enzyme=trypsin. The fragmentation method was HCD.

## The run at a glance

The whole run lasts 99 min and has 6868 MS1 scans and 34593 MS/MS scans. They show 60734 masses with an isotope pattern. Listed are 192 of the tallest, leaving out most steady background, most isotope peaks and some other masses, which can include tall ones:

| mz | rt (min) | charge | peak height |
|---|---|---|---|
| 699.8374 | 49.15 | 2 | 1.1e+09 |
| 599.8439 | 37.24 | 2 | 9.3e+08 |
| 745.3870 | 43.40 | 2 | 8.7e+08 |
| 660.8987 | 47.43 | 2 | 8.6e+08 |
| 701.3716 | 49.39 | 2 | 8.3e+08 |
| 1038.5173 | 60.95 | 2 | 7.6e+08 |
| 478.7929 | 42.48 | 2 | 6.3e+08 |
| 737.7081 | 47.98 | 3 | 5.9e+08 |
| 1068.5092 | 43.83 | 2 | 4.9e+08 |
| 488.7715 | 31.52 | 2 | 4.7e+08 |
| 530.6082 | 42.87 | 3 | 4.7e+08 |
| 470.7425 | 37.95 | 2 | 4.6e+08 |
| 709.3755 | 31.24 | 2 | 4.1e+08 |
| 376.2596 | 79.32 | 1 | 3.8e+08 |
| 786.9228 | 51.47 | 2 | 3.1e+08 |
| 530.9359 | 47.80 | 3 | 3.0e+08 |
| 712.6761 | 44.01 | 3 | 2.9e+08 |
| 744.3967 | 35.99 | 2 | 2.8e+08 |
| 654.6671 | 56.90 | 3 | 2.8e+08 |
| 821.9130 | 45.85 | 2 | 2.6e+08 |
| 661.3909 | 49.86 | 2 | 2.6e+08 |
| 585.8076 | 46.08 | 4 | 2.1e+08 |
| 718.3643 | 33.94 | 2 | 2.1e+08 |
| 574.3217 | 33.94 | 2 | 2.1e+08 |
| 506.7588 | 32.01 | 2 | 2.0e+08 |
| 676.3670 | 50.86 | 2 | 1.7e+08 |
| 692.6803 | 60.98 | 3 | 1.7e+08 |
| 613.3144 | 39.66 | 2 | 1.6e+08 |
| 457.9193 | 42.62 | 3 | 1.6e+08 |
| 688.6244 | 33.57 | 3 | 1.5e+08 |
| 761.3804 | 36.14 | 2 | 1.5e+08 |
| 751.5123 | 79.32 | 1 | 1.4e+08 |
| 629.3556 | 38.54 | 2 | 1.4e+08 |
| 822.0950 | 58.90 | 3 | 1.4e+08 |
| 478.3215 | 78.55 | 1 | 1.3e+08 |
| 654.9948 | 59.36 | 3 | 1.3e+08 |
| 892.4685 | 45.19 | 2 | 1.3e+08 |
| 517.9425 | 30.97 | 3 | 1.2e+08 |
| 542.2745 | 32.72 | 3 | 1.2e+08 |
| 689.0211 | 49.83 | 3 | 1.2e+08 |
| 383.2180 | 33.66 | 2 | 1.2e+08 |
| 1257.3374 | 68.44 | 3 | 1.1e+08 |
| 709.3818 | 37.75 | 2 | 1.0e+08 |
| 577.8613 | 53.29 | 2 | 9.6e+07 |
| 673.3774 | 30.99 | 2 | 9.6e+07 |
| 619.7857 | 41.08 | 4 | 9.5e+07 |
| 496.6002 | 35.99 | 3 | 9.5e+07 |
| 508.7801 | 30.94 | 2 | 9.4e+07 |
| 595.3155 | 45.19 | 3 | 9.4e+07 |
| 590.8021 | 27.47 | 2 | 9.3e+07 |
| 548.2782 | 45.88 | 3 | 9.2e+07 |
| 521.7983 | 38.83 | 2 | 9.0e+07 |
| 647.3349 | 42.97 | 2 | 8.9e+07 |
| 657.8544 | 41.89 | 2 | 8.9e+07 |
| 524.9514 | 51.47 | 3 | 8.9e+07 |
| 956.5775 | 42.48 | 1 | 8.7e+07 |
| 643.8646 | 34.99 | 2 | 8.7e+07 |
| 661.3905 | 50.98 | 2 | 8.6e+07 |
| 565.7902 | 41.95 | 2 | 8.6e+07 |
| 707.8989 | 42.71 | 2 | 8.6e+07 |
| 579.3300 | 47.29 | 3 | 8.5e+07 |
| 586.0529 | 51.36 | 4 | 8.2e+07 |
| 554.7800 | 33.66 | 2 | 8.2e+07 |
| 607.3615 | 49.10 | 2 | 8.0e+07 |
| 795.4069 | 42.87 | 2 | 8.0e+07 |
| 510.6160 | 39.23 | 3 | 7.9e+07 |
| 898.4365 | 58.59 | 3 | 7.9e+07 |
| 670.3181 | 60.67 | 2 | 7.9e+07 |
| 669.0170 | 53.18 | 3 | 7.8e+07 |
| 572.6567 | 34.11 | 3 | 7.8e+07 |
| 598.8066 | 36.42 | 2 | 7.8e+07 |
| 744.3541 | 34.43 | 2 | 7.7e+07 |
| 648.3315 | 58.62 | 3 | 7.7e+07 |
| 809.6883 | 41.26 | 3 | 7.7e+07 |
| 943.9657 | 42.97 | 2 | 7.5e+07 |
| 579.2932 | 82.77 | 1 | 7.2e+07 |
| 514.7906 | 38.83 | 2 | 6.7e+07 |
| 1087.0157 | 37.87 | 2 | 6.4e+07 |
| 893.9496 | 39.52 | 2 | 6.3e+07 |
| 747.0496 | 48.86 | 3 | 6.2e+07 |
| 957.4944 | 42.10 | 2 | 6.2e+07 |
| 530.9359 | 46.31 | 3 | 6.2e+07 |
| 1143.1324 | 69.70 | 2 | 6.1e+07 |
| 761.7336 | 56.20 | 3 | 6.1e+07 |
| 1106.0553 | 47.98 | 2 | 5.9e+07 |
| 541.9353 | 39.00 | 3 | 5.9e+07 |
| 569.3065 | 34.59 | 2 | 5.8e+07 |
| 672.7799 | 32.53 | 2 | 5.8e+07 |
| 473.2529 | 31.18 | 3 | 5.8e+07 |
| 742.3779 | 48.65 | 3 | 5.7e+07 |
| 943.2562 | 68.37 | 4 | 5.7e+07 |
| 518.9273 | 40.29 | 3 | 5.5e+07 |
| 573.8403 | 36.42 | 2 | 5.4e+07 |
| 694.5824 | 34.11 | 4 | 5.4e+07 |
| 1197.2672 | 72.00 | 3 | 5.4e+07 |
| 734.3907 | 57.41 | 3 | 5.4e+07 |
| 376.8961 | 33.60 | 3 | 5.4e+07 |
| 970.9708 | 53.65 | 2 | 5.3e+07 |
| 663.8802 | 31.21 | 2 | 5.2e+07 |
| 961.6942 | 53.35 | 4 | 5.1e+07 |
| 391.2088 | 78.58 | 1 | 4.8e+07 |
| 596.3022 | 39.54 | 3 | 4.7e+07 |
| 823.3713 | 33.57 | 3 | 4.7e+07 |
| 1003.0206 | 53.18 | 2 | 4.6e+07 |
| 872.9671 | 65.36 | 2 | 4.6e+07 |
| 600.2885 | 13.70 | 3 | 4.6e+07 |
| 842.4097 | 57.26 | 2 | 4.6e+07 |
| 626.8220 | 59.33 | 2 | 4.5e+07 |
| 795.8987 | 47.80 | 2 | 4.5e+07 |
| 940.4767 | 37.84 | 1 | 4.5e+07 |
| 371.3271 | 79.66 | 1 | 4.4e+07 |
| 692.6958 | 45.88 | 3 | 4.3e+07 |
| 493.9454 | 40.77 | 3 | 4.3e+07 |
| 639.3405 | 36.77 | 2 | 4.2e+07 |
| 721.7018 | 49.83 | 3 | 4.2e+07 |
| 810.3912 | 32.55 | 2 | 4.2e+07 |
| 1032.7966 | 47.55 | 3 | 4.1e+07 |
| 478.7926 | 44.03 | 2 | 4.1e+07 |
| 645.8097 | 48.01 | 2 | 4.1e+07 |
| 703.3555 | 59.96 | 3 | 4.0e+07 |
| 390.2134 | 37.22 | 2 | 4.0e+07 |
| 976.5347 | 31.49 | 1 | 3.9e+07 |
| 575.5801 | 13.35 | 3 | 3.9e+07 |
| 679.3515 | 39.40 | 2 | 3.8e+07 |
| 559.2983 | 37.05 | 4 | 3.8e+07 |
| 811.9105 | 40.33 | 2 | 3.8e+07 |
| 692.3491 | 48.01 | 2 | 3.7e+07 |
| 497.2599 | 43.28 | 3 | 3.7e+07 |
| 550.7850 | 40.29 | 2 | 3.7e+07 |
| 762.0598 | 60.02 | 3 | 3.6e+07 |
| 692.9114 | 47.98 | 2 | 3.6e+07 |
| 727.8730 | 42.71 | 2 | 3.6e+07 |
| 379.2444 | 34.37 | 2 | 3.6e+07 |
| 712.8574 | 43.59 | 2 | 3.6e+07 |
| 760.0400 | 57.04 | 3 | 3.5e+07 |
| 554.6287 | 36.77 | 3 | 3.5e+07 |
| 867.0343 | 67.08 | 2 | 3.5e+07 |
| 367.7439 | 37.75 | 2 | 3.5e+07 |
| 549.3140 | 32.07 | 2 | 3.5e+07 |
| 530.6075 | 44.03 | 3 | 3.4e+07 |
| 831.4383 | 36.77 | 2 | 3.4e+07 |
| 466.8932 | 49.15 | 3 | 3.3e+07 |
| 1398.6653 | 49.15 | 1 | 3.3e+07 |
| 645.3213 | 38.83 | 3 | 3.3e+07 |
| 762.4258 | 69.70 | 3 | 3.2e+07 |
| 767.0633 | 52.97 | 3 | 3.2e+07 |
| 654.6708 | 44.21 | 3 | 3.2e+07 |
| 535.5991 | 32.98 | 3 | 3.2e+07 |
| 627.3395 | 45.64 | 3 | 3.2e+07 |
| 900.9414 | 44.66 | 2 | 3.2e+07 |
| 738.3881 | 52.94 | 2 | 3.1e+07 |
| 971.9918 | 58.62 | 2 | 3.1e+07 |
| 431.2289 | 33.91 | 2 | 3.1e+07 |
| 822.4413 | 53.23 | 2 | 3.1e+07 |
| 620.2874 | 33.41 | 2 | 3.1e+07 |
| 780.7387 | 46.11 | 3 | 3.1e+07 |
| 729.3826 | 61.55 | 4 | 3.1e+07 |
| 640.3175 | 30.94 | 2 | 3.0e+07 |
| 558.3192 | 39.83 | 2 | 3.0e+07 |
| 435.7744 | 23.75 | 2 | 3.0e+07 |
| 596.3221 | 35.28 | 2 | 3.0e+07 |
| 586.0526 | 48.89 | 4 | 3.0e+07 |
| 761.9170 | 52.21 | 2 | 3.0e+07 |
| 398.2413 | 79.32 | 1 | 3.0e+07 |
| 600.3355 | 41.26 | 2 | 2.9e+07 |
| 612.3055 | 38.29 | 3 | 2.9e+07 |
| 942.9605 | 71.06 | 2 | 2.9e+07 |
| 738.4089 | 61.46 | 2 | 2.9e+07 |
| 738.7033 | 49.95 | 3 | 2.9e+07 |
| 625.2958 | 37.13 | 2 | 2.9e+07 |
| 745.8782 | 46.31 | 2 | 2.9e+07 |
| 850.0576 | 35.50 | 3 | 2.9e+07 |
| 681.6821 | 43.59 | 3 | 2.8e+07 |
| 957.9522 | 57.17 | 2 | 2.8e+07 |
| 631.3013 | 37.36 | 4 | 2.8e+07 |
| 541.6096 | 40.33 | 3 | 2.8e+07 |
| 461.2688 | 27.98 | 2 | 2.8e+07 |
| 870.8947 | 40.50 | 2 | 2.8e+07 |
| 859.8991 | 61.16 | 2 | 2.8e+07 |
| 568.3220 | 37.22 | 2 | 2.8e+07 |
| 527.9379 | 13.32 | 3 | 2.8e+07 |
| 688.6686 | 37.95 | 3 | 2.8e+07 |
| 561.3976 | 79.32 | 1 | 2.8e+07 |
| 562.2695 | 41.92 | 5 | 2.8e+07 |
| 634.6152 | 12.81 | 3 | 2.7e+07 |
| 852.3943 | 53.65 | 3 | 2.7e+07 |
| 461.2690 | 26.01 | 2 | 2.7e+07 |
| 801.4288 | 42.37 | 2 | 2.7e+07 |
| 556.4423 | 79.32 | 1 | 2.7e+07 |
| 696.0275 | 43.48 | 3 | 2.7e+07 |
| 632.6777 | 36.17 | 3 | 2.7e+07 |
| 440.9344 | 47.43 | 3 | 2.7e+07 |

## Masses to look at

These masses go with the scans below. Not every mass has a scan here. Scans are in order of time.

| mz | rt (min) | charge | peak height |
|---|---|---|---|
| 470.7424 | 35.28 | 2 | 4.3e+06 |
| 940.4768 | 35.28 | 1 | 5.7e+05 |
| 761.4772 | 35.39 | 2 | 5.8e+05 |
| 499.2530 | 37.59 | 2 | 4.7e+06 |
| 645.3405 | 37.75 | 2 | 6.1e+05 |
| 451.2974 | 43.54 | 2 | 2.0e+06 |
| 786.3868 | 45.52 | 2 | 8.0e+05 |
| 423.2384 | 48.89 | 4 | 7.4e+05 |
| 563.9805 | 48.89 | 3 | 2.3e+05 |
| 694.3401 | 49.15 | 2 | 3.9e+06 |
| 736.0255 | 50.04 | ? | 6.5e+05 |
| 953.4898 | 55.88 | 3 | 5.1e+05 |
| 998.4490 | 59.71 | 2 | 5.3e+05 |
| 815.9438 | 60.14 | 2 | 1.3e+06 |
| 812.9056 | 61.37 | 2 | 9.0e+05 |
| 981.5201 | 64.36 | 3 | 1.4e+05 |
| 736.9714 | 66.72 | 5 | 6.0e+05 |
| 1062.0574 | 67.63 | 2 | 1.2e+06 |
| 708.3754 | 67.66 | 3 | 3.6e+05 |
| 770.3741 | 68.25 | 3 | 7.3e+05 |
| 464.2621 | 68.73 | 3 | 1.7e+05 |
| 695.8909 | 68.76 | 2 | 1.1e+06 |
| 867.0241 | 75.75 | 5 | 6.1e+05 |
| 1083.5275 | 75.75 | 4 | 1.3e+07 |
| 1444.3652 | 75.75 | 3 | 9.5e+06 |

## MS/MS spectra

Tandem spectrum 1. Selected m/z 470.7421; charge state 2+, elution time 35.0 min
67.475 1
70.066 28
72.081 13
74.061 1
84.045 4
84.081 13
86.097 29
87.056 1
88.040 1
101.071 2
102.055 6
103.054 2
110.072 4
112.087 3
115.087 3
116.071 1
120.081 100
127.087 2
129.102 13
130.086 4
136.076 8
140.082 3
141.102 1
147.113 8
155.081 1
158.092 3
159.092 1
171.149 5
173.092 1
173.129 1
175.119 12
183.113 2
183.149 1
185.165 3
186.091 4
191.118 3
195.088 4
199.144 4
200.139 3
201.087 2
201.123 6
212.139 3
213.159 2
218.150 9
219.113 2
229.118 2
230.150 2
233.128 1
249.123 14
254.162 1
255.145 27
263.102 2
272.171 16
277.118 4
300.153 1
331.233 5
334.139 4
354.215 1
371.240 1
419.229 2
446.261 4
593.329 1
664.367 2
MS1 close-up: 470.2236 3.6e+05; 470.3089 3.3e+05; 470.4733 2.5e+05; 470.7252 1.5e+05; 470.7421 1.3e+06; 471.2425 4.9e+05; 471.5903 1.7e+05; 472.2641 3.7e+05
Leading candidate: FEAFDLAK
How sure: secure, 99%
Explained peaks: 147.113 -> y1 | 218.150 -> y2 | 331.233 -> y3 | 446.261 -> y4 | 593.329 -> y5 | 664.367 -> y6 | 277.118 -> b2 | 129.102 -> y1-H2O | 130.086 -> y1-NH3 | 200.139 -> y2-H2O | 201.123 -> y2-NH3 | 249.123 -> a2 | 173.092 -> EA-CO internal | 191.118 -> AF-CO internal | 201.087 -> EA internal | 219.113 -> AF internal | 229.118 -> DL internal | 263.102 -> FD internal | 300.153 -> DLA internal | 334.139 -> AFD internal | 84.045 -> Imm-E-H2O | 84.081 -> Imm-K-NH3 | 86.097 -> Imm-L/I | 88.040 -> Imm-D | 102.055 -> Imm-E | 120.081 -> Imm-F

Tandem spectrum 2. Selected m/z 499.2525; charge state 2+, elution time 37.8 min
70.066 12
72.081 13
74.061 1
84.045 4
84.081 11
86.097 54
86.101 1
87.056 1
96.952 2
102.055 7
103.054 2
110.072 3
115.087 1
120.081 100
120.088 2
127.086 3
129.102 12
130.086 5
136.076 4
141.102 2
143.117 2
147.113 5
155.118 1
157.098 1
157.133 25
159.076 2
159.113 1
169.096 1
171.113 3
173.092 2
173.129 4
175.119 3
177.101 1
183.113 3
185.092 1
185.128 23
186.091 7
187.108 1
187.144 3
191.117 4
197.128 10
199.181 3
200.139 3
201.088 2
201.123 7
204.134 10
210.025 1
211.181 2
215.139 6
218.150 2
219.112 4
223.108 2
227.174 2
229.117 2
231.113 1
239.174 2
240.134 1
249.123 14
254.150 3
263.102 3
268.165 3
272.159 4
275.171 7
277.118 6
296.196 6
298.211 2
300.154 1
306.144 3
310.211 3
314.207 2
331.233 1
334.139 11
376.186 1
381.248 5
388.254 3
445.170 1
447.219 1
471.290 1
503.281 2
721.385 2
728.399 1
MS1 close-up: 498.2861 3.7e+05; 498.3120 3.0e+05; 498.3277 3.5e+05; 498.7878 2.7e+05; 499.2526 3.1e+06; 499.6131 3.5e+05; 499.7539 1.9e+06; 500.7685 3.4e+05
Relative to scan 1, this peptide measures about 57.02 Da heavier. Recurring here: scan 1's b2, y1, y2 and y3. Moved by the same mass: that scan's y4 to 503.281, y6 to 721.385.
Leading candidate: FEAFD[Carbamidomethyl]LAK
How sure: favoured, 70%
Other candidates: another sequence or form (outside chance, 30%)
Explained peaks: 147.113 -> y1 | 218.150 -> y2 | 331.233 -> y3 | 503.281 -> y4 | 721.385 -> y6 | 277.118 -> b2 | 129.102 -> y1-H2O | 130.086 -> y1-NH3 | 200.139 -> y2-H2O | 201.123 -> y2-NH3 | 314.207 -> y3-NH3 | 249.123 -> a2 | 157.133 -> LA-CO internal | 173.092 -> EA-CO internal | 185.128 -> LA internal | 191.117 -> AF-CO internal | 201.088 -> EA internal | 219.112 -> AF internal | 84.045 -> Imm-E-H2O | 84.081 -> Imm-K-NH3 | 86.097 -> Imm-L/I | 102.055 -> Imm-E | 120.081 -> Imm-F

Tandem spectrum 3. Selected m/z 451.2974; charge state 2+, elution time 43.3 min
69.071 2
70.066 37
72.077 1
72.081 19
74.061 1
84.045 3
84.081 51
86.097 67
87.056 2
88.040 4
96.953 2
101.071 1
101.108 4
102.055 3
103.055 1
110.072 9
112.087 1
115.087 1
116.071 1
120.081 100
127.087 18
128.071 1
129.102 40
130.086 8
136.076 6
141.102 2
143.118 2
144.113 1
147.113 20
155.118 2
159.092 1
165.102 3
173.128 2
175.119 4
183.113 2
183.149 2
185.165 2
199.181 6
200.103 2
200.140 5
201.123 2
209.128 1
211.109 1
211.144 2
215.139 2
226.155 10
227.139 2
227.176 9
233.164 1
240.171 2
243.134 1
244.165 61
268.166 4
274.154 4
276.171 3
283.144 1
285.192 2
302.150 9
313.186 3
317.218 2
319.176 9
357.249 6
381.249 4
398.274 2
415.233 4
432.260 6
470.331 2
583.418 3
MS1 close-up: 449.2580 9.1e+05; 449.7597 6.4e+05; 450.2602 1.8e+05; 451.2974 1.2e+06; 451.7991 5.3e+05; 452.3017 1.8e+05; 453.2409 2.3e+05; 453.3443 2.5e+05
Leading candidate: FK[Carbamyl]LLIPK
How sure: uncertain, 45%
Other candidates: [Carbamyl]-FKLLIPK (uncertain, 45%)
Same sequence; the site is what is uncertain.
Explained peaks (top candidate): 147.113 -> y1 | 244.165 -> y2 | 357.249 -> y3 | 470.331 -> y4 | 583.418 -> y5 | 319.176 -> b2 | 432.260 -> b3 | 129.102 -> y1-H2O | 130.086 -> y1-NH3 | 226.155 -> y2-H2O | 227.139 -> y2-NH3 | 302.150 -> b2-NH3 | 415.233 -> b3-NH3 | 183.149 -> IP-CO internal | 199.181 -> LL-CO internal | 211.144 -> IP internal | 227.176 -> LL internal | 285.192 -> K[Carbamyl]L internal | 398.274 -> K[Carbamyl]LL internal | 70.066 -> Imm-P | 84.081 -> Imm-K-NH3 | 86.097 -> Imm-L/I | 101.108 -> Imm-K | 120.081 -> Imm-F

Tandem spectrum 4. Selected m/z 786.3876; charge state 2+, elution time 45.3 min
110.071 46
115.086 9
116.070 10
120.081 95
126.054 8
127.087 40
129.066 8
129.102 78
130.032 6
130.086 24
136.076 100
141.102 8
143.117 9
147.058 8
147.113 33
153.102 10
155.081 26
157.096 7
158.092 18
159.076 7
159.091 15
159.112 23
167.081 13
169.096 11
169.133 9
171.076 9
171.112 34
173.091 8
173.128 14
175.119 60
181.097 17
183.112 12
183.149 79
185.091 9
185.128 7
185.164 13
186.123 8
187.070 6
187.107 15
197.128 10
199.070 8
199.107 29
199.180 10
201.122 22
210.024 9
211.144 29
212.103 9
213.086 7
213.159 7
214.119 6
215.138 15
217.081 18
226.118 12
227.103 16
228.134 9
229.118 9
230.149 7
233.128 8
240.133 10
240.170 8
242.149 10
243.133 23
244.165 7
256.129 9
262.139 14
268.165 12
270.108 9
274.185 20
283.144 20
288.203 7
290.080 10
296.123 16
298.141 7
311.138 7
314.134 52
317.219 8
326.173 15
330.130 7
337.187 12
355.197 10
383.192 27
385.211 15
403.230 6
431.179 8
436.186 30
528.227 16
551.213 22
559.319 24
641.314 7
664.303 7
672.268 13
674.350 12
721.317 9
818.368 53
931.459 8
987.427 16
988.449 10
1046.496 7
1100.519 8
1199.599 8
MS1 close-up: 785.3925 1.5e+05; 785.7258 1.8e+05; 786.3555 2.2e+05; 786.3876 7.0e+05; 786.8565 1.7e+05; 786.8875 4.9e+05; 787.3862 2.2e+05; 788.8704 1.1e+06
Leading candidate: IPTDVDLPGIDC[Propionamide]DK
How sure: probable, 90%
Explained peaks: 147.113 -> y1 | 262.139 -> y2 | 436.186 -> y3 | 551.213 -> y4 | 664.303 -> y5 | 721.317 -> y6 | 818.368 -> y7 | 931.459 -> y8 | 211.144 -> b2 | 641.314 -> b6 | 129.102 -> y1-H2O | 130.086 -> y1-NH3 | 183.149 -> a2

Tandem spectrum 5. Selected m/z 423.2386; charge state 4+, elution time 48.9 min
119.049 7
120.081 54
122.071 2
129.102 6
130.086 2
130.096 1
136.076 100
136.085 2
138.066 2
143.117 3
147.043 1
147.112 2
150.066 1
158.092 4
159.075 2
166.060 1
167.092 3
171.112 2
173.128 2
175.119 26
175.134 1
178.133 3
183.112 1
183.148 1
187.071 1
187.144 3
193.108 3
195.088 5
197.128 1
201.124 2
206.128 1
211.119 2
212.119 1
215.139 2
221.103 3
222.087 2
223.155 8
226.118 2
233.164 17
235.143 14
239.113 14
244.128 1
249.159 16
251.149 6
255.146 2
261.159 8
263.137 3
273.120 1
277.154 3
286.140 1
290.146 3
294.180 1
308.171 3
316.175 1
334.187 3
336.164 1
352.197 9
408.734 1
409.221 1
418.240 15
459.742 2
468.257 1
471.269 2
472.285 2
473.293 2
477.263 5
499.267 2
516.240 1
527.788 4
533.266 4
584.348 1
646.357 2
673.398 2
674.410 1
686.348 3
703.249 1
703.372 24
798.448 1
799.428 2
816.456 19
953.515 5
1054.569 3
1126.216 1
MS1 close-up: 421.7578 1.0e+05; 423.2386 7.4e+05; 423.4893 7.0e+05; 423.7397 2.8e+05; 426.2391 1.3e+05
Leading candidate: VYLFLTHLGIDKDR
How sure: secure, 99%
Explained peaks: 175.119 -> y1 | 290.146 -> y2 | 418.240 -> y3 | 533.266 -> y4 | 646.357 -> y5 | 703.372 -> y6 | 352.197 -> y6 2+ | 816.456 -> y7 | 408.734 -> y7 2+ | 953.515 -> y8 | 477.263 -> y8 2+ | 1054.569 -> y9 | 527.788 -> y9 2+ | 263.137 -> b2 | 158.092 -> y1-NH3 | 273.120 -> y2-NH3 | 516.240 -> y4-NH3 | 686.348 -> y6-NH3 | 798.448 -> y7-H2O | 799.428 -> y7-NH3 | 468.257 -> y8-H2O 2+ | 235.143 -> a2 | 143.117 -> LG-CO internal | 171.112 -> LG internal | 187.144 -> LT-CO internal | 197.128 -> LT-H2O internal | 211.119 -> TH-CO internal | 215.139 -> LT internal | 221.103 -> TH-H2O internal | 223.155 -> HL-CO internal | 233.164 -> LF-CO internal | 239.113 -> TH internal | 244.128 -> DK internal | 249.159 -> YL-CO internal | 251.149 -> HL internal | 261.159 -> LF internal | 277.154 -> YL internal | 286.140 -> GID internal | 308.171 -> HLG internal | 409.221 -> THLG internal | 499.267 -> FLTH internal | 120.081 -> Imm-F | 136.076 -> Imm-Y

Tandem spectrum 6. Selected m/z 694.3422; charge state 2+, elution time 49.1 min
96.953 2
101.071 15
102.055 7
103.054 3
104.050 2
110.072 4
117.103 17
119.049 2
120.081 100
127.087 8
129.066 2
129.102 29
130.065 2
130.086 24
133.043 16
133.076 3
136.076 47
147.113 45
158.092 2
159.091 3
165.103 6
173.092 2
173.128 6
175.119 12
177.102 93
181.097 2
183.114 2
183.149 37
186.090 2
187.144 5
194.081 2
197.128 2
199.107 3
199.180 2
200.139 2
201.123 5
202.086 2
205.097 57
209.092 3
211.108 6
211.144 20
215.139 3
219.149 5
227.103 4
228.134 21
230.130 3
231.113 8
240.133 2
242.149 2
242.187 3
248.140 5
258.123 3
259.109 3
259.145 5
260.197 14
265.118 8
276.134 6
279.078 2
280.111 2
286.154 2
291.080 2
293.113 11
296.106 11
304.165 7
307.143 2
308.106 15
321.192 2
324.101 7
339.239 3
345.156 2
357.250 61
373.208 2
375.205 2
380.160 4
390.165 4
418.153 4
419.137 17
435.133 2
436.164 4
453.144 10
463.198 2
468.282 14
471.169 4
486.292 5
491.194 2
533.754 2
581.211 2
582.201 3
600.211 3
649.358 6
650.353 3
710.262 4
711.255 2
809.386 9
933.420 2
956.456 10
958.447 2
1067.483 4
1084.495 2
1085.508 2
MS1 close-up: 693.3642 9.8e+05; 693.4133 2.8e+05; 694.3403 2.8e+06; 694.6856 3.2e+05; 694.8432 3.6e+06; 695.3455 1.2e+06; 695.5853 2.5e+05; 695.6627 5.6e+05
Leading candidate: GFVQFC[Carbamidomethyl]YEPIK
How sure: secure, 99%
Explained peaks: 147.113 -> y1 | 260.197 -> y2 | 357.250 -> y3 | 486.292 -> y4 | 649.358 -> y5 | 809.386 -> y6 | 956.456 -> y7 | 205.097 -> b2 | 304.165 -> b3 | 129.102 -> y1-H2O | 130.086 -> y1-NH3 | 242.187 -> y2-H2O | 339.239 -> y3-H2O | 468.282 -> y4-H2O | 1067.483 -> y8-NH3 | 533.754 -> y8-H2O 2+ | 286.154 -> b3-H2O | 177.102 -> a2 | 183.149 -> PI-CO internal | 199.107 -> EP-CO internal | 200.139 -> VQ-CO internal | 209.092 -> EP-H2O internal | 211.144 -> PI internal | 227.103 -> EP internal | 228.134 -> VQ internal | 248.140 -> QF-CO internal | 265.118 -> YE-CO internal | 276.134 -> QF internal | 280.111 -> FC[Carbamidomethyl]-CO internal | 293.113 -> YE internal | 296.106 -> C[Carbamidomethyl]Y-CO internal | 308.106 -> FC[Carbamidomethyl] internal | 324.101 -> C[Carbamidomethyl]Y internal | 375.205 -> FVQ internal | 390.165 -> YEP internal | 435.133 -> C[Carbamidomethyl]YE-H2O internal | 436.164 -> QFC[Carbamidomethyl] internal | 453.144 -> C[Carbamidomethyl]YE internal | 471.169 -> FC[Carbamidomethyl]Y internal | 600.211 -> FC[Carbamidomethyl]YE internal | 101.071 -> Imm-Q | 102.055 -> Imm-E | 120.081 -> Imm-F | 133.043 -> Imm-C(cam) | 136.076 -> Imm-Y

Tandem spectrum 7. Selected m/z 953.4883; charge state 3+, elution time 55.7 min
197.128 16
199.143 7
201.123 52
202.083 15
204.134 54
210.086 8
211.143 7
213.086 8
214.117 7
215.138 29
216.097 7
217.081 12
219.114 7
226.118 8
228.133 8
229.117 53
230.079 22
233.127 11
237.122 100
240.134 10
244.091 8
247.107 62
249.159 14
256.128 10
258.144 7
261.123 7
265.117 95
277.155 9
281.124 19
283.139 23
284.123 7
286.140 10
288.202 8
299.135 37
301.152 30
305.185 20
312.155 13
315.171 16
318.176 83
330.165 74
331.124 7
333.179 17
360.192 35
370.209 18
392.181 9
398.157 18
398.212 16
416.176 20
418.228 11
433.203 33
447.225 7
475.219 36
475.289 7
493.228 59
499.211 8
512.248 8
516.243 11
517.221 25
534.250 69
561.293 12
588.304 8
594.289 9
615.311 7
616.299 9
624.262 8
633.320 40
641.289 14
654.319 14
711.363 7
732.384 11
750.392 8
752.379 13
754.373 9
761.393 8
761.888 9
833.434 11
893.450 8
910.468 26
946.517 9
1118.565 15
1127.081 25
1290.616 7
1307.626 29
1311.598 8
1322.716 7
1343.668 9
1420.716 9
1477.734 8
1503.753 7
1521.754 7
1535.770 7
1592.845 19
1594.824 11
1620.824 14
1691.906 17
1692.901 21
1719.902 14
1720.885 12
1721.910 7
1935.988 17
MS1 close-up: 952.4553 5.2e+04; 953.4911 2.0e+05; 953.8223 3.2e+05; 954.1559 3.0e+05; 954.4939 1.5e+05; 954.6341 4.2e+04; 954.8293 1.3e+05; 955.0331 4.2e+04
Leading candidate: YTIDLPSNVNEIRPGQDITVVTDNGK
How sure: secure, 98%
Explained peaks: 204.134 -> y2 | 318.176 -> y3 | 433.203 -> y4 | 534.250 -> y5 | 633.320 -> y6 | 732.384 -> y7 | 833.434 -> y8 | 946.517 -> y9 | 1343.668 -> y13 | 750.392 -> y14 2+ | 1127.081 -> y21 2+ | 265.117 -> b2 | 493.228 -> b4 | 301.152 -> y3-NH3 | 416.176 -> y4-NH3 | 516.243 -> y5-H2O | 517.221 -> y5-NH3 | 615.311 -> y6-H2O | 1118.565 -> y21-NH3 2+ | 247.107 -> b2-H2O | 360.192 -> b3-H2O | 475.219 -> b4-H2O | 588.304 -> b5-H2O | 1594.824 -> b14-H2O | 237.122 -> a2 | 197.128 -> TI-H2O internal | 199.143 -> VV internal | 201.123 -> TV internal | 202.083 -> SN internal | 211.143 -> LP internal | 214.117 -> NV internal | 215.138 -> TI internal | 216.097 -> NE-CO internal | 217.081 -> TD internal | 229.117 -> ID internal | 244.091 -> NE internal | 281.124 -> PSN-H2O internal | 283.139 -> PGQ internal | 299.135 -> PSN internal | 312.155 -> TID-H2O internal | 330.165 -> TID internal | 331.124 -> TDN internal | 512.248 -> PSNVN internal | 641.289 -> PSNVNE internal

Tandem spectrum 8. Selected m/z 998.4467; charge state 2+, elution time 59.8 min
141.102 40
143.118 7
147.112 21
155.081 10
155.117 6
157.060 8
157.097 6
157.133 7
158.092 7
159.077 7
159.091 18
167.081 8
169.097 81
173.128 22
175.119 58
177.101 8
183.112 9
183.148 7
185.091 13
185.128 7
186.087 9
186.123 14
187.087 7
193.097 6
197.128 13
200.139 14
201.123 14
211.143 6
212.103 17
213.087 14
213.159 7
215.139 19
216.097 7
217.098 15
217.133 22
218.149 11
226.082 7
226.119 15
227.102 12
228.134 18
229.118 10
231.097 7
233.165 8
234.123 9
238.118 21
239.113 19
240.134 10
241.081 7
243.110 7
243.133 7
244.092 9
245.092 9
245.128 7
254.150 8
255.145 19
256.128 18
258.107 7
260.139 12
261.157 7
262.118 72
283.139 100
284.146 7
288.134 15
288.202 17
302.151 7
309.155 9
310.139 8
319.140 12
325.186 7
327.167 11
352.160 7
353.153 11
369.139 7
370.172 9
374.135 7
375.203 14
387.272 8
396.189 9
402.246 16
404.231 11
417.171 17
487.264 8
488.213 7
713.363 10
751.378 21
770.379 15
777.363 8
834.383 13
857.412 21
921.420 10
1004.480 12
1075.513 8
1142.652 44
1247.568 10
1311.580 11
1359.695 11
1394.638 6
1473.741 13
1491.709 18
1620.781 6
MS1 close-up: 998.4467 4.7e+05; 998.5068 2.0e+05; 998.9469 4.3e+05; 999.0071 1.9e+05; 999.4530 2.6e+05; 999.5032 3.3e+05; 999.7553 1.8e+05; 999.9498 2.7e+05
Leading candidate: SAPANPFGDAFSGPEM[Oxidation]WAK
How sure: probable, 90%
Explained peaks: 147.112 -> y1 | 218.149 -> y2 | 404.231 -> y3 | 777.363 -> y6 | 834.383 -> y7 | 921.420 -> y8 | 1311.580 -> y12 | 159.077 -> b2 | 256.128 -> b3 | 327.167 -> b4 | 200.139 -> y2-H2O | 201.123 -> y2-NH3 | 487.264 -> y4-CH4SO | 713.363 -> y6-CH4SO | 857.412 -> y8-CH4SO | 1004.480 -> y9-CH4SO | 1247.568 -> y12-CH4SO | 1394.638 -> y13-CH4SO | 238.118 -> b3-H2O | 309.155 -> b4-H2O | 228.134 -> a3 | 159.091 -> Imm-W

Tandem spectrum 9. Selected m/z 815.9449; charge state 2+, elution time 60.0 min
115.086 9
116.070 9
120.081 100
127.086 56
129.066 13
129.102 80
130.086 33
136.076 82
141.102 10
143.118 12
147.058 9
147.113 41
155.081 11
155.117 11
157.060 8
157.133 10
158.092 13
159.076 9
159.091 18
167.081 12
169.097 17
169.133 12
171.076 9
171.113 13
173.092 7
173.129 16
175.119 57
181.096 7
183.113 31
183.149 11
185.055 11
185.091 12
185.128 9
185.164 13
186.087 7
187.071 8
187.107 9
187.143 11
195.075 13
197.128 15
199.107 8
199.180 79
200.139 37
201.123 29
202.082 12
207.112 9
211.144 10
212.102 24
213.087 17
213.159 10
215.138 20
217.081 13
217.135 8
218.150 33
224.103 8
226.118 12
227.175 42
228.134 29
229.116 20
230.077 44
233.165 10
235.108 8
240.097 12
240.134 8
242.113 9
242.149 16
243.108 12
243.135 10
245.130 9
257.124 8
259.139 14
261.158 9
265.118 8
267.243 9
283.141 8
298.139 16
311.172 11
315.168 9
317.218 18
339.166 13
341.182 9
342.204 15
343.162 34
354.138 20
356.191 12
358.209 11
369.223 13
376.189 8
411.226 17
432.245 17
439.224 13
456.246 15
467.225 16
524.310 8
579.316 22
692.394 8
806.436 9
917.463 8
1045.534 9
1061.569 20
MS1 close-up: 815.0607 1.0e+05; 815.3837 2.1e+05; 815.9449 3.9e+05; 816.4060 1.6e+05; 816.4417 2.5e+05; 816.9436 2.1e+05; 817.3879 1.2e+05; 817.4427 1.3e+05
Leading candidate: LLDNIQQNLFDVAK
How sure: secure, 99%
Explained peaks: 147.113 -> y1 | 218.150 -> y2 | 317.218 -> y3 | 432.245 -> y4 | 579.316 -> y5 | 692.394 -> y6 | 806.436 -> y7 | 227.175 -> b2 | 342.204 -> b3 | 456.246 -> b4 | 129.102 -> y1-H2O | 130.086 -> y1-NH3 | 200.139 -> y2-H2O | 201.123 -> y2-NH3 | 917.463 -> y8-NH3 | 1045.534 -> y9-NH3 | 439.224 -> b4-NH3 | 199.180 -> a2 | 343.162 -> LDN internal | 356.191 -> NIQ internal | 376.189 -> LFD internal | 120.081 -> Imm-F

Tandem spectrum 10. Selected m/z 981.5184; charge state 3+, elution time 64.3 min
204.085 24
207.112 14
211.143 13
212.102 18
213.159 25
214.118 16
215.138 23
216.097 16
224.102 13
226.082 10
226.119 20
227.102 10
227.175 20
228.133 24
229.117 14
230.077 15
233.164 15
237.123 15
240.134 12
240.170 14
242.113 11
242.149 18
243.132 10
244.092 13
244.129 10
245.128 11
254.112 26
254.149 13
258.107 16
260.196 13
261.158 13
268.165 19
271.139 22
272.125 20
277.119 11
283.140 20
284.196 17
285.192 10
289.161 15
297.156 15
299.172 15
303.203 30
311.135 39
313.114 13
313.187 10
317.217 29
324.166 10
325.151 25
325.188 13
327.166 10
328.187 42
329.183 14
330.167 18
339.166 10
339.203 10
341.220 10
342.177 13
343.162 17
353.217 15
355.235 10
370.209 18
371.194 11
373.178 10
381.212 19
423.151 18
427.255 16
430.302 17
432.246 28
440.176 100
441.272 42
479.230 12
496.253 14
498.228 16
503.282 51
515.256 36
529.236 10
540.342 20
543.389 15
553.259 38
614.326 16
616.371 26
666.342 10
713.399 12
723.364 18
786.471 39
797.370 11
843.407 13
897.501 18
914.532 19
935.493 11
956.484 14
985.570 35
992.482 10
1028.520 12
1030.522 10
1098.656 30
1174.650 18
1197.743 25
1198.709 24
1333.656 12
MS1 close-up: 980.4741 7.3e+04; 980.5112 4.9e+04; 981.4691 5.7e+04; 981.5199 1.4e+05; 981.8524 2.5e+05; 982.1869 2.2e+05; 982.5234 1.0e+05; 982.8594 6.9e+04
Leading candidate: QAAAK[Carbamyl]TNDLAGDGTTTSVVLAQGLIAEGVK
How sure: uncertain, 40%
Other candidates: another sequence or form (uncertain, 60%)
Explained peaks: 303.203 -> y3 | 432.246 -> y4 | 503.282 -> y5 | 616.371 -> y6 | 786.471 -> y8 | 914.532 -> y9 | 985.570 -> y10 | 1098.656 -> y11 | 271.139 -> b3 | 342.177 -> b4 | 614.326 -> b6 | 843.407 -> b8 | 956.484 -> b9 | 285.192 -> y3-H2O | 897.501 -> y9-NH3 | 254.112 -> b3-NH3 | 324.166 -> b4-H2O | 325.151 -> b4-NH3 | 496.253 -> b5-NH3 | 214.118 -> AAA internal | 230.077 -> GDG internal | 242.149 -> LAG internal | 244.092 -> AGD internal | 258.107 -> AEG internal | 284.196 -> VLA internal | 299.172 -> QGL internal | 313.187 -> LAQ internal | 343.162 -> NDL internal | 355.235 -> GLIA internal | 370.209 -> LAQG internal | 371.194 -> IAEG internal | 427.255 -> LIAE internal

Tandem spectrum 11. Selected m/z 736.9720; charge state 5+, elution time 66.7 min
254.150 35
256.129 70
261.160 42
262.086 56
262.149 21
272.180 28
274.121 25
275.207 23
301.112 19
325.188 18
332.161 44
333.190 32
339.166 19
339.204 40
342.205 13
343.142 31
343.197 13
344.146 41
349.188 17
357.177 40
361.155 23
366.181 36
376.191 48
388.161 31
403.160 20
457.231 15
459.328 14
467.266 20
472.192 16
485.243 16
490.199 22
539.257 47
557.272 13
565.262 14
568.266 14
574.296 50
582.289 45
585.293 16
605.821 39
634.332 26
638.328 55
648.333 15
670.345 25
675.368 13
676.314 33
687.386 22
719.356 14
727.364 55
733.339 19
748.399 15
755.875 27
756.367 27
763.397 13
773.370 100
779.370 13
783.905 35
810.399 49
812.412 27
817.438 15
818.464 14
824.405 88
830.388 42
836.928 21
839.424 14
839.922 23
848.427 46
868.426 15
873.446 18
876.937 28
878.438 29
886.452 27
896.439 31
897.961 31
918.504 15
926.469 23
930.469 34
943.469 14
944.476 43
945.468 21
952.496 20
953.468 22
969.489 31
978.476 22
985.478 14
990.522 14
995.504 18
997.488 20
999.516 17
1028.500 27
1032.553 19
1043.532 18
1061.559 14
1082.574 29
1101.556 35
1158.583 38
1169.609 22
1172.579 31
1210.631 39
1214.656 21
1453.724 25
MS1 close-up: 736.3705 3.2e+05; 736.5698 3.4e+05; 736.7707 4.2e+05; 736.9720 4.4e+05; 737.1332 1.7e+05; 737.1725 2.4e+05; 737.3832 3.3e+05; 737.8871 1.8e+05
Leading candidate: unknown

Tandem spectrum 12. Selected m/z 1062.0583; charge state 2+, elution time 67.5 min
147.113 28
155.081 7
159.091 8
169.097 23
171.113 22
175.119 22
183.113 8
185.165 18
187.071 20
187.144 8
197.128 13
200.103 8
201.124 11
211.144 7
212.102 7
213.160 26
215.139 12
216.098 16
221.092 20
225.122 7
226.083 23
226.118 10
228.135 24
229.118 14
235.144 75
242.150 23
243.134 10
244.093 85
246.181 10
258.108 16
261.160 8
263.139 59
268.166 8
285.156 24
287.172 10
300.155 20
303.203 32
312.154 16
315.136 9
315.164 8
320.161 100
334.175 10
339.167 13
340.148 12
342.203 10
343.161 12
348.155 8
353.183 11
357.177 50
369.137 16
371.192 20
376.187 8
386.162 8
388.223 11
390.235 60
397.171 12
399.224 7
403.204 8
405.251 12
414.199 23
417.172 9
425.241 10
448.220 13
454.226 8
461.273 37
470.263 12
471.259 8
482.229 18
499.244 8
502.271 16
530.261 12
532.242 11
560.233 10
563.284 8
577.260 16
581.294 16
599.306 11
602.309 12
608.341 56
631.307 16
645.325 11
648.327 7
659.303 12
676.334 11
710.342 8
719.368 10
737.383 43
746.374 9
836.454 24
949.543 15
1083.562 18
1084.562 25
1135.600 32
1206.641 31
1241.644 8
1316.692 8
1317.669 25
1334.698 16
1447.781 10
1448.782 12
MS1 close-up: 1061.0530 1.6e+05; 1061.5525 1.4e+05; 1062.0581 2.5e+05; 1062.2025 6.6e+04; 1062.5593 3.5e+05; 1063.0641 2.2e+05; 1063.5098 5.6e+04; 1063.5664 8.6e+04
Leading candidate: VYGLNEIQAGELVEFASGVK
How sure: secure, 99%
Explained peaks: 147.113 -> y1 | 246.181 -> y2 | 303.203 -> y3 | 390.235 -> y4 | 461.273 -> y5 | 608.341 -> y6 | 737.383 -> y7 | 836.454 -> y8 | 949.543 -> y9 | 1135.600 -> y11 | 1206.641 -> y12 | 1334.698 -> y13 | 1447.781 -> y14 | 263.139 -> b2 | 320.161 -> b3 | 676.334 -> b6 | 719.368 -> y7-H2O | 1316.692 -> y13-H2O | 1317.669 -> y13-NH3 | 530.261 -> b5-NH3 | 659.303 -> b6-NH3 | 235.144 -> a2 | 216.098 -> ASG internal | 258.108 -> AGE internal | 285.156 -> GLN internal | 300.155 -> GEL internal | 315.164 -> ASGV internal | 334.175 -> YGL internal | 339.167 -> LNE-H2O internal | 342.203 -> ELV internal | 348.155 -> EFA internal | 353.183 -> EIQ-H2O internal | 357.177 -> LNE internal | 371.192 -> EIQ internal | 376.187 -> VEF internal | 399.224 -> GELV internal | 414.199 -> GLNE internal | 448.220 -> YGLN internal | 470.263 -> LNEI internal | 1448.782 -> y14 13C

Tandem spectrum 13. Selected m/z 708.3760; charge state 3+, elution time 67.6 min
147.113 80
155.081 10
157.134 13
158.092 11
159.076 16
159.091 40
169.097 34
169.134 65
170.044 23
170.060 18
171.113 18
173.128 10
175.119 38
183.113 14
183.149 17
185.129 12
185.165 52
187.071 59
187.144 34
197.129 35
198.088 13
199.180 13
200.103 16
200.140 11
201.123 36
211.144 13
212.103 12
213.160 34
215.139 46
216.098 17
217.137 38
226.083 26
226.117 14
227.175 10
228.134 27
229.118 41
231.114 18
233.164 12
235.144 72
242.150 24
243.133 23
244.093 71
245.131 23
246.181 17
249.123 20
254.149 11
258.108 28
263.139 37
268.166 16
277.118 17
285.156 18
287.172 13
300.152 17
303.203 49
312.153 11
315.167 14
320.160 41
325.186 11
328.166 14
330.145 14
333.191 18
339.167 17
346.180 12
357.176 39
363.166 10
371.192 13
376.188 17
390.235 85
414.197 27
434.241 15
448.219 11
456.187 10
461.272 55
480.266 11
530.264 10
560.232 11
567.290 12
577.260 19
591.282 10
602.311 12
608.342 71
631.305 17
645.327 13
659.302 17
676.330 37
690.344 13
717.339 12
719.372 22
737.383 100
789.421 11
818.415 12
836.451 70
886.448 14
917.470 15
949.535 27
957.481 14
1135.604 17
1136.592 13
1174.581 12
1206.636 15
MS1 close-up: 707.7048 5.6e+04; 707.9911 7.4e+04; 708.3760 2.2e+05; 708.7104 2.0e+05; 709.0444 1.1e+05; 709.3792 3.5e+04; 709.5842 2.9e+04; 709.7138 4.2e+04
Same neutral mass as scan 12, at another charge and at about the same time. Recurring here: scan 12's y4, y5, y6, y7, y8, y9, y11 and y12.
Leading candidate: VYGLNEIQAGELVEFASGVK
How sure: probable, 90%
Explained peaks: 147.113 -> y1 | 246.181 -> y2 | 303.203 -> y3 | 390.235 -> y4 | 461.272 -> y5 | 608.342 -> y6 | 737.383 -> y7 | 836.451 -> y8 | 949.535 -> y9 | 1135.604 -> y11 | 1206.636 -> y12 | 263.139 -> b2 | 320.160 -> b3 | 676.330 -> b6 | 789.421 -> b7 | 917.470 -> b8 | 1174.581 -> b11 | 719.372 -> y7-H2O | 245.131 -> b2-H2O | 530.264 -> b5-NH3 | 659.302 -> b6-NH3 | 235.144 -> a2 | 198.088 -> ASG-H2O internal | 216.098 -> ASG internal | 258.108 -> AGE internal | 285.156 -> GLN internal | 315.167 -> ASGV internal | 339.167 -> LNE-H2O internal | 357.176 -> LNE internal | 363.166 -> FASG internal | 371.192 -> EIQ internal | 376.188 -> VEF internal | 414.197 -> GLNE internal | 448.219 -> YGLN internal

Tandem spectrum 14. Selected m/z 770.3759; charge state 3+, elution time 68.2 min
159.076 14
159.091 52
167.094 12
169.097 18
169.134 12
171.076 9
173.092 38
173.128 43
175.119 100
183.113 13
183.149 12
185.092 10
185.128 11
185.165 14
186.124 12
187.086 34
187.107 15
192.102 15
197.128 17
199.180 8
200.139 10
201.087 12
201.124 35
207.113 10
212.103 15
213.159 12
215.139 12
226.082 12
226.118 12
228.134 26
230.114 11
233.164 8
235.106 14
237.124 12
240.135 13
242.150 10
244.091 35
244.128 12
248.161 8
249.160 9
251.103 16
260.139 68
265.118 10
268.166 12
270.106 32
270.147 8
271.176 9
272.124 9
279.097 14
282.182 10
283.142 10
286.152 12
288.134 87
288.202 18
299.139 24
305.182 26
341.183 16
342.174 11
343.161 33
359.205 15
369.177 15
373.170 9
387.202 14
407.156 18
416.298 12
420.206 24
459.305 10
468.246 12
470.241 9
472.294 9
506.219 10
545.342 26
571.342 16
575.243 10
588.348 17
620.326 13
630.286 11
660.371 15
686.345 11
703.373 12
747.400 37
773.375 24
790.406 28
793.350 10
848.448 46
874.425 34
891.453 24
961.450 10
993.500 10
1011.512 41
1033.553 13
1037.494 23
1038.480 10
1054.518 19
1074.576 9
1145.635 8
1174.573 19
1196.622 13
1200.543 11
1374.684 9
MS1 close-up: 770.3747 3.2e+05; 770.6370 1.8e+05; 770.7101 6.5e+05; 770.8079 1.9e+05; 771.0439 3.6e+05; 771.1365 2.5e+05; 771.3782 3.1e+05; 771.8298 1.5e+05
Leading candidate: unknown

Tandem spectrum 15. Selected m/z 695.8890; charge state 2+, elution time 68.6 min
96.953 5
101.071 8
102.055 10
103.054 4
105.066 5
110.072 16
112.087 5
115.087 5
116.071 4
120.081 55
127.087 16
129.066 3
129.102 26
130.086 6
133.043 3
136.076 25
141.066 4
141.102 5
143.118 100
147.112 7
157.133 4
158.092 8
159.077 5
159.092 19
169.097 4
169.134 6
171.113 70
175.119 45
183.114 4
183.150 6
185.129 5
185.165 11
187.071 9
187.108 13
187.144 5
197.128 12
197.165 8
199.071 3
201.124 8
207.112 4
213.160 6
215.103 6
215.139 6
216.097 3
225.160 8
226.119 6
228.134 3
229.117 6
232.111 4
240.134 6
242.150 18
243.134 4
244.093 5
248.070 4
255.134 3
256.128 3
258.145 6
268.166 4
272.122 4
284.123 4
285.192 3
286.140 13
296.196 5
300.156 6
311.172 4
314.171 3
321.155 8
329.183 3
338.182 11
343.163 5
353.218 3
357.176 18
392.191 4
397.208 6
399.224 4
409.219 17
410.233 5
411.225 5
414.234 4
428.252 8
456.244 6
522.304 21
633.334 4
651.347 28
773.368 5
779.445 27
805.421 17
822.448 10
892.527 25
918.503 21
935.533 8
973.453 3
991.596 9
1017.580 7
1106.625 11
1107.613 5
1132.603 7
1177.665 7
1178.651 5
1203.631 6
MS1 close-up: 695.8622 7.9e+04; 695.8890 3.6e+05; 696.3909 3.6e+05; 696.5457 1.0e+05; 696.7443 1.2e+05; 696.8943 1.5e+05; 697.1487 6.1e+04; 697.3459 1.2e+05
Leading candidate: GLADVIK[Carbamyl]ELAYR
How sure: probable, 90%
Explained peaks: 175.119 -> y1 | 338.182 -> y2 | 409.219 -> y3 | 522.304 -> y4 | 651.347 -> y5 | 822.448 -> y6 | 935.533 -> y7 | 171.113 -> b2 | 242.150 -> b3 | 357.176 -> b4 | 456.244 -> b5 | 158.092 -> y1-NH3 | 321.155 -> y2-NH3 | 392.191 -> y3-NH3 | 633.334 -> y5-H2O | 805.421 -> y6-NH3 | 918.503 -> y7-NH3 | 1017.580 -> y8-NH3 | 1132.603 -> y9-NH3 | 1203.631 -> y10-NH3 | 143.118 -> a2 | 329.183 -> a4 | 428.252 -> a5 | 157.133 -> LA-CO internal | 159.077 -> AD-CO internal | 185.129 -> LA internal | 185.165 -> VI-CO internal | 187.071 -> AD internal | 187.108 -> DV-CO internal | 213.160 -> VI internal | 215.103 -> DV internal | 215.139 -> EL-CO internal | 243.134 -> EL internal | 285.192 -> IK[Carbamyl] internal | 286.140 -> ADV internal | 300.156 -> LAD internal | 314.171 -> ELA internal | 399.224 -> LADV internal | 414.234 -> IK[Carbamyl]E internal | 102.055 -> Imm-E | 112.087 -> Imm-R-NH3 | 136.076 -> Imm-Y

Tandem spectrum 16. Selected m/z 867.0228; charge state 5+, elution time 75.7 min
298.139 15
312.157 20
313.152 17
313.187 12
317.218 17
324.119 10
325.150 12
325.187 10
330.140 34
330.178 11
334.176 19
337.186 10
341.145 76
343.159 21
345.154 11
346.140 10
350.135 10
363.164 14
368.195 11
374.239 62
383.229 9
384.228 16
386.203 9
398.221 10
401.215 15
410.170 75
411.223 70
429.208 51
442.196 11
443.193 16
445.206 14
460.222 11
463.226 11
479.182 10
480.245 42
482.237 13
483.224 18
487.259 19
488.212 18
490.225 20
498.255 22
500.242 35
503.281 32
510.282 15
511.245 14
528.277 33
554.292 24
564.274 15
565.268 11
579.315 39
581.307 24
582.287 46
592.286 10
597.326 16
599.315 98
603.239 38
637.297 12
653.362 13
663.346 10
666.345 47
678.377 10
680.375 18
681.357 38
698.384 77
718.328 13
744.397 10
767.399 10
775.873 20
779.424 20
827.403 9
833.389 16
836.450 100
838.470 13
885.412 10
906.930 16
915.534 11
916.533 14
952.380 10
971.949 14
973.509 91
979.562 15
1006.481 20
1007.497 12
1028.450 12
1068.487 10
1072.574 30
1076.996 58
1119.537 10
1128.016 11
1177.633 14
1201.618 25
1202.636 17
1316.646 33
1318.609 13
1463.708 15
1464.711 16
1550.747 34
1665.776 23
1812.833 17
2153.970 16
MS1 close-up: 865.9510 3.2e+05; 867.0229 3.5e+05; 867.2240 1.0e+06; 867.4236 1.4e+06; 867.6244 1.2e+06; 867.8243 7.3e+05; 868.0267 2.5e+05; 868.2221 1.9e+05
Leading candidate: AVSQNVVPALESVFFDLNFTPNEFDSFDEVHGLYEGGIK
How sure: secure, 99%
Explained peaks: 317.218 -> y3 | 374.239 -> y4 | 503.281 -> y5 | 666.345 -> y6 | 779.424 -> y7 | 836.450 -> y8 | 973.509 -> y9 | 487.259 -> y9 2+ | 1072.574 -> y10 | 1201.618 -> y11 | 401.215 -> y11 3+ | 1316.646 -> y12 | 1463.708 -> y13 | 1550.747 -> y14 | 775.873 -> y14 2+ | 1665.776 -> y15 | 833.389 -> y15 2+ | 1812.833 -> y16 | 906.930 -> y16 2+ | 1076.996 -> y19 2+ | 718.328 -> y19 3+ | 386.203 -> b4 | 500.242 -> b5 | 599.315 -> b6 | 698.384 -> b7 | 979.562 -> b10 | 528.277 -> y10-NH3 2+ | 1068.487 -> y19-NH3 2+ | 368.195 -> b4-H2O | 482.237 -> b5-H2O | 483.224 -> b5-NH3 | 581.307 -> b6-H2O | 582.287 -> b6-NH3 | 680.375 -> b7-H2O | 681.357 -> b7-NH3 | 1177.633 -> b12-H2O | 313.152 -> TPN internal | 313.187 -> NVV internal | 330.140 -> SQN internal | 334.176 -> SVF internal | 341.145 -> PNE internal | 343.159 -> DLN internal | 345.154 -> NFT-H2O internal | 350.135 -> FDS internal | 363.164 -> NFT internal | 410.170 -> FFD internal | 411.223 -> PALE internal | 429.208 -> VSQN internal | 442.196 -> TPNE internal | 460.222 -> NFTP internal | 488.212 -> PNEF internal | 490.225 -> FDLN internal | 498.255 -> PALES internal | 597.326 -> PALESV internal | 603.239 -> PNEFD internal | 1464.711 -> y13 13C

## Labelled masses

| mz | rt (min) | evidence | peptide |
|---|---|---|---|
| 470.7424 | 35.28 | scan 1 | FEAFDLAK |
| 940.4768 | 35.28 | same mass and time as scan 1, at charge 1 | FEAFDLAK |
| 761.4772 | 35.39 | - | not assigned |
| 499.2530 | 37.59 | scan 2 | FEAFD[Carbamidomethyl]LAK (uncertain) |
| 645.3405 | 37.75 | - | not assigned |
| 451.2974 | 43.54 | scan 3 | FK[Carbamyl]LLIPK (site uncertain) |
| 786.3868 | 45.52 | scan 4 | IPTDVDLPGIDC[Propionamide]DK |
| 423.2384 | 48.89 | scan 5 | VYLFLTHLGIDKDR |
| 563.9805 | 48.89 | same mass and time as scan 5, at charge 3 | VYLFLTHLGIDKDR |
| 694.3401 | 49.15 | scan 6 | GFVQFC[Carbamidomethyl]YEPIK |
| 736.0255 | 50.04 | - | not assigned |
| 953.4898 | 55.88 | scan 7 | YTIDLPSNVNEIRPGQDITVVTDNGK |
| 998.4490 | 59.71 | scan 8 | SAPANPFGDAFSGPEM[Oxidation]WAK |
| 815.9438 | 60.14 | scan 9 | LLDNIQQNLFDVAK |
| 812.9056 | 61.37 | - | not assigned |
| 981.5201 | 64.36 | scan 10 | QAAAK[Carbamyl]TNDLAGDGTTTSVVLAQGLIAEGVK (only a guess) |
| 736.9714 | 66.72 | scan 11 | not assigned |
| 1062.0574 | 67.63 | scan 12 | VYGLNEIQAGELVEFASGVK |
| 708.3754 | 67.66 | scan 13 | VYGLNEIQAGELVEFASGVK |
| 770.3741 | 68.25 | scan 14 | not assigned |
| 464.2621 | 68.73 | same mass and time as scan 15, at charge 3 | GLADVIK[Carbamyl]ELAYR |
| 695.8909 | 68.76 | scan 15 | GLADVIK[Carbamyl]ELAYR |
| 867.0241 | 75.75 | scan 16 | AVSQNVVPALESVFFDLNFTPNEFDSFDEVHGLYEGGIK |
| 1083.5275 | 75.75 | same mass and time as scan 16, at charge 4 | AVSQNVVPALESVFFDLNFTPNEFDSFDEVHGLYEGGIK |
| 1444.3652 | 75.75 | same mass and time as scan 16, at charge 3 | AVSQNVVPALESVFFDLNFTPNEFDSFDEVHGLYEGGIK |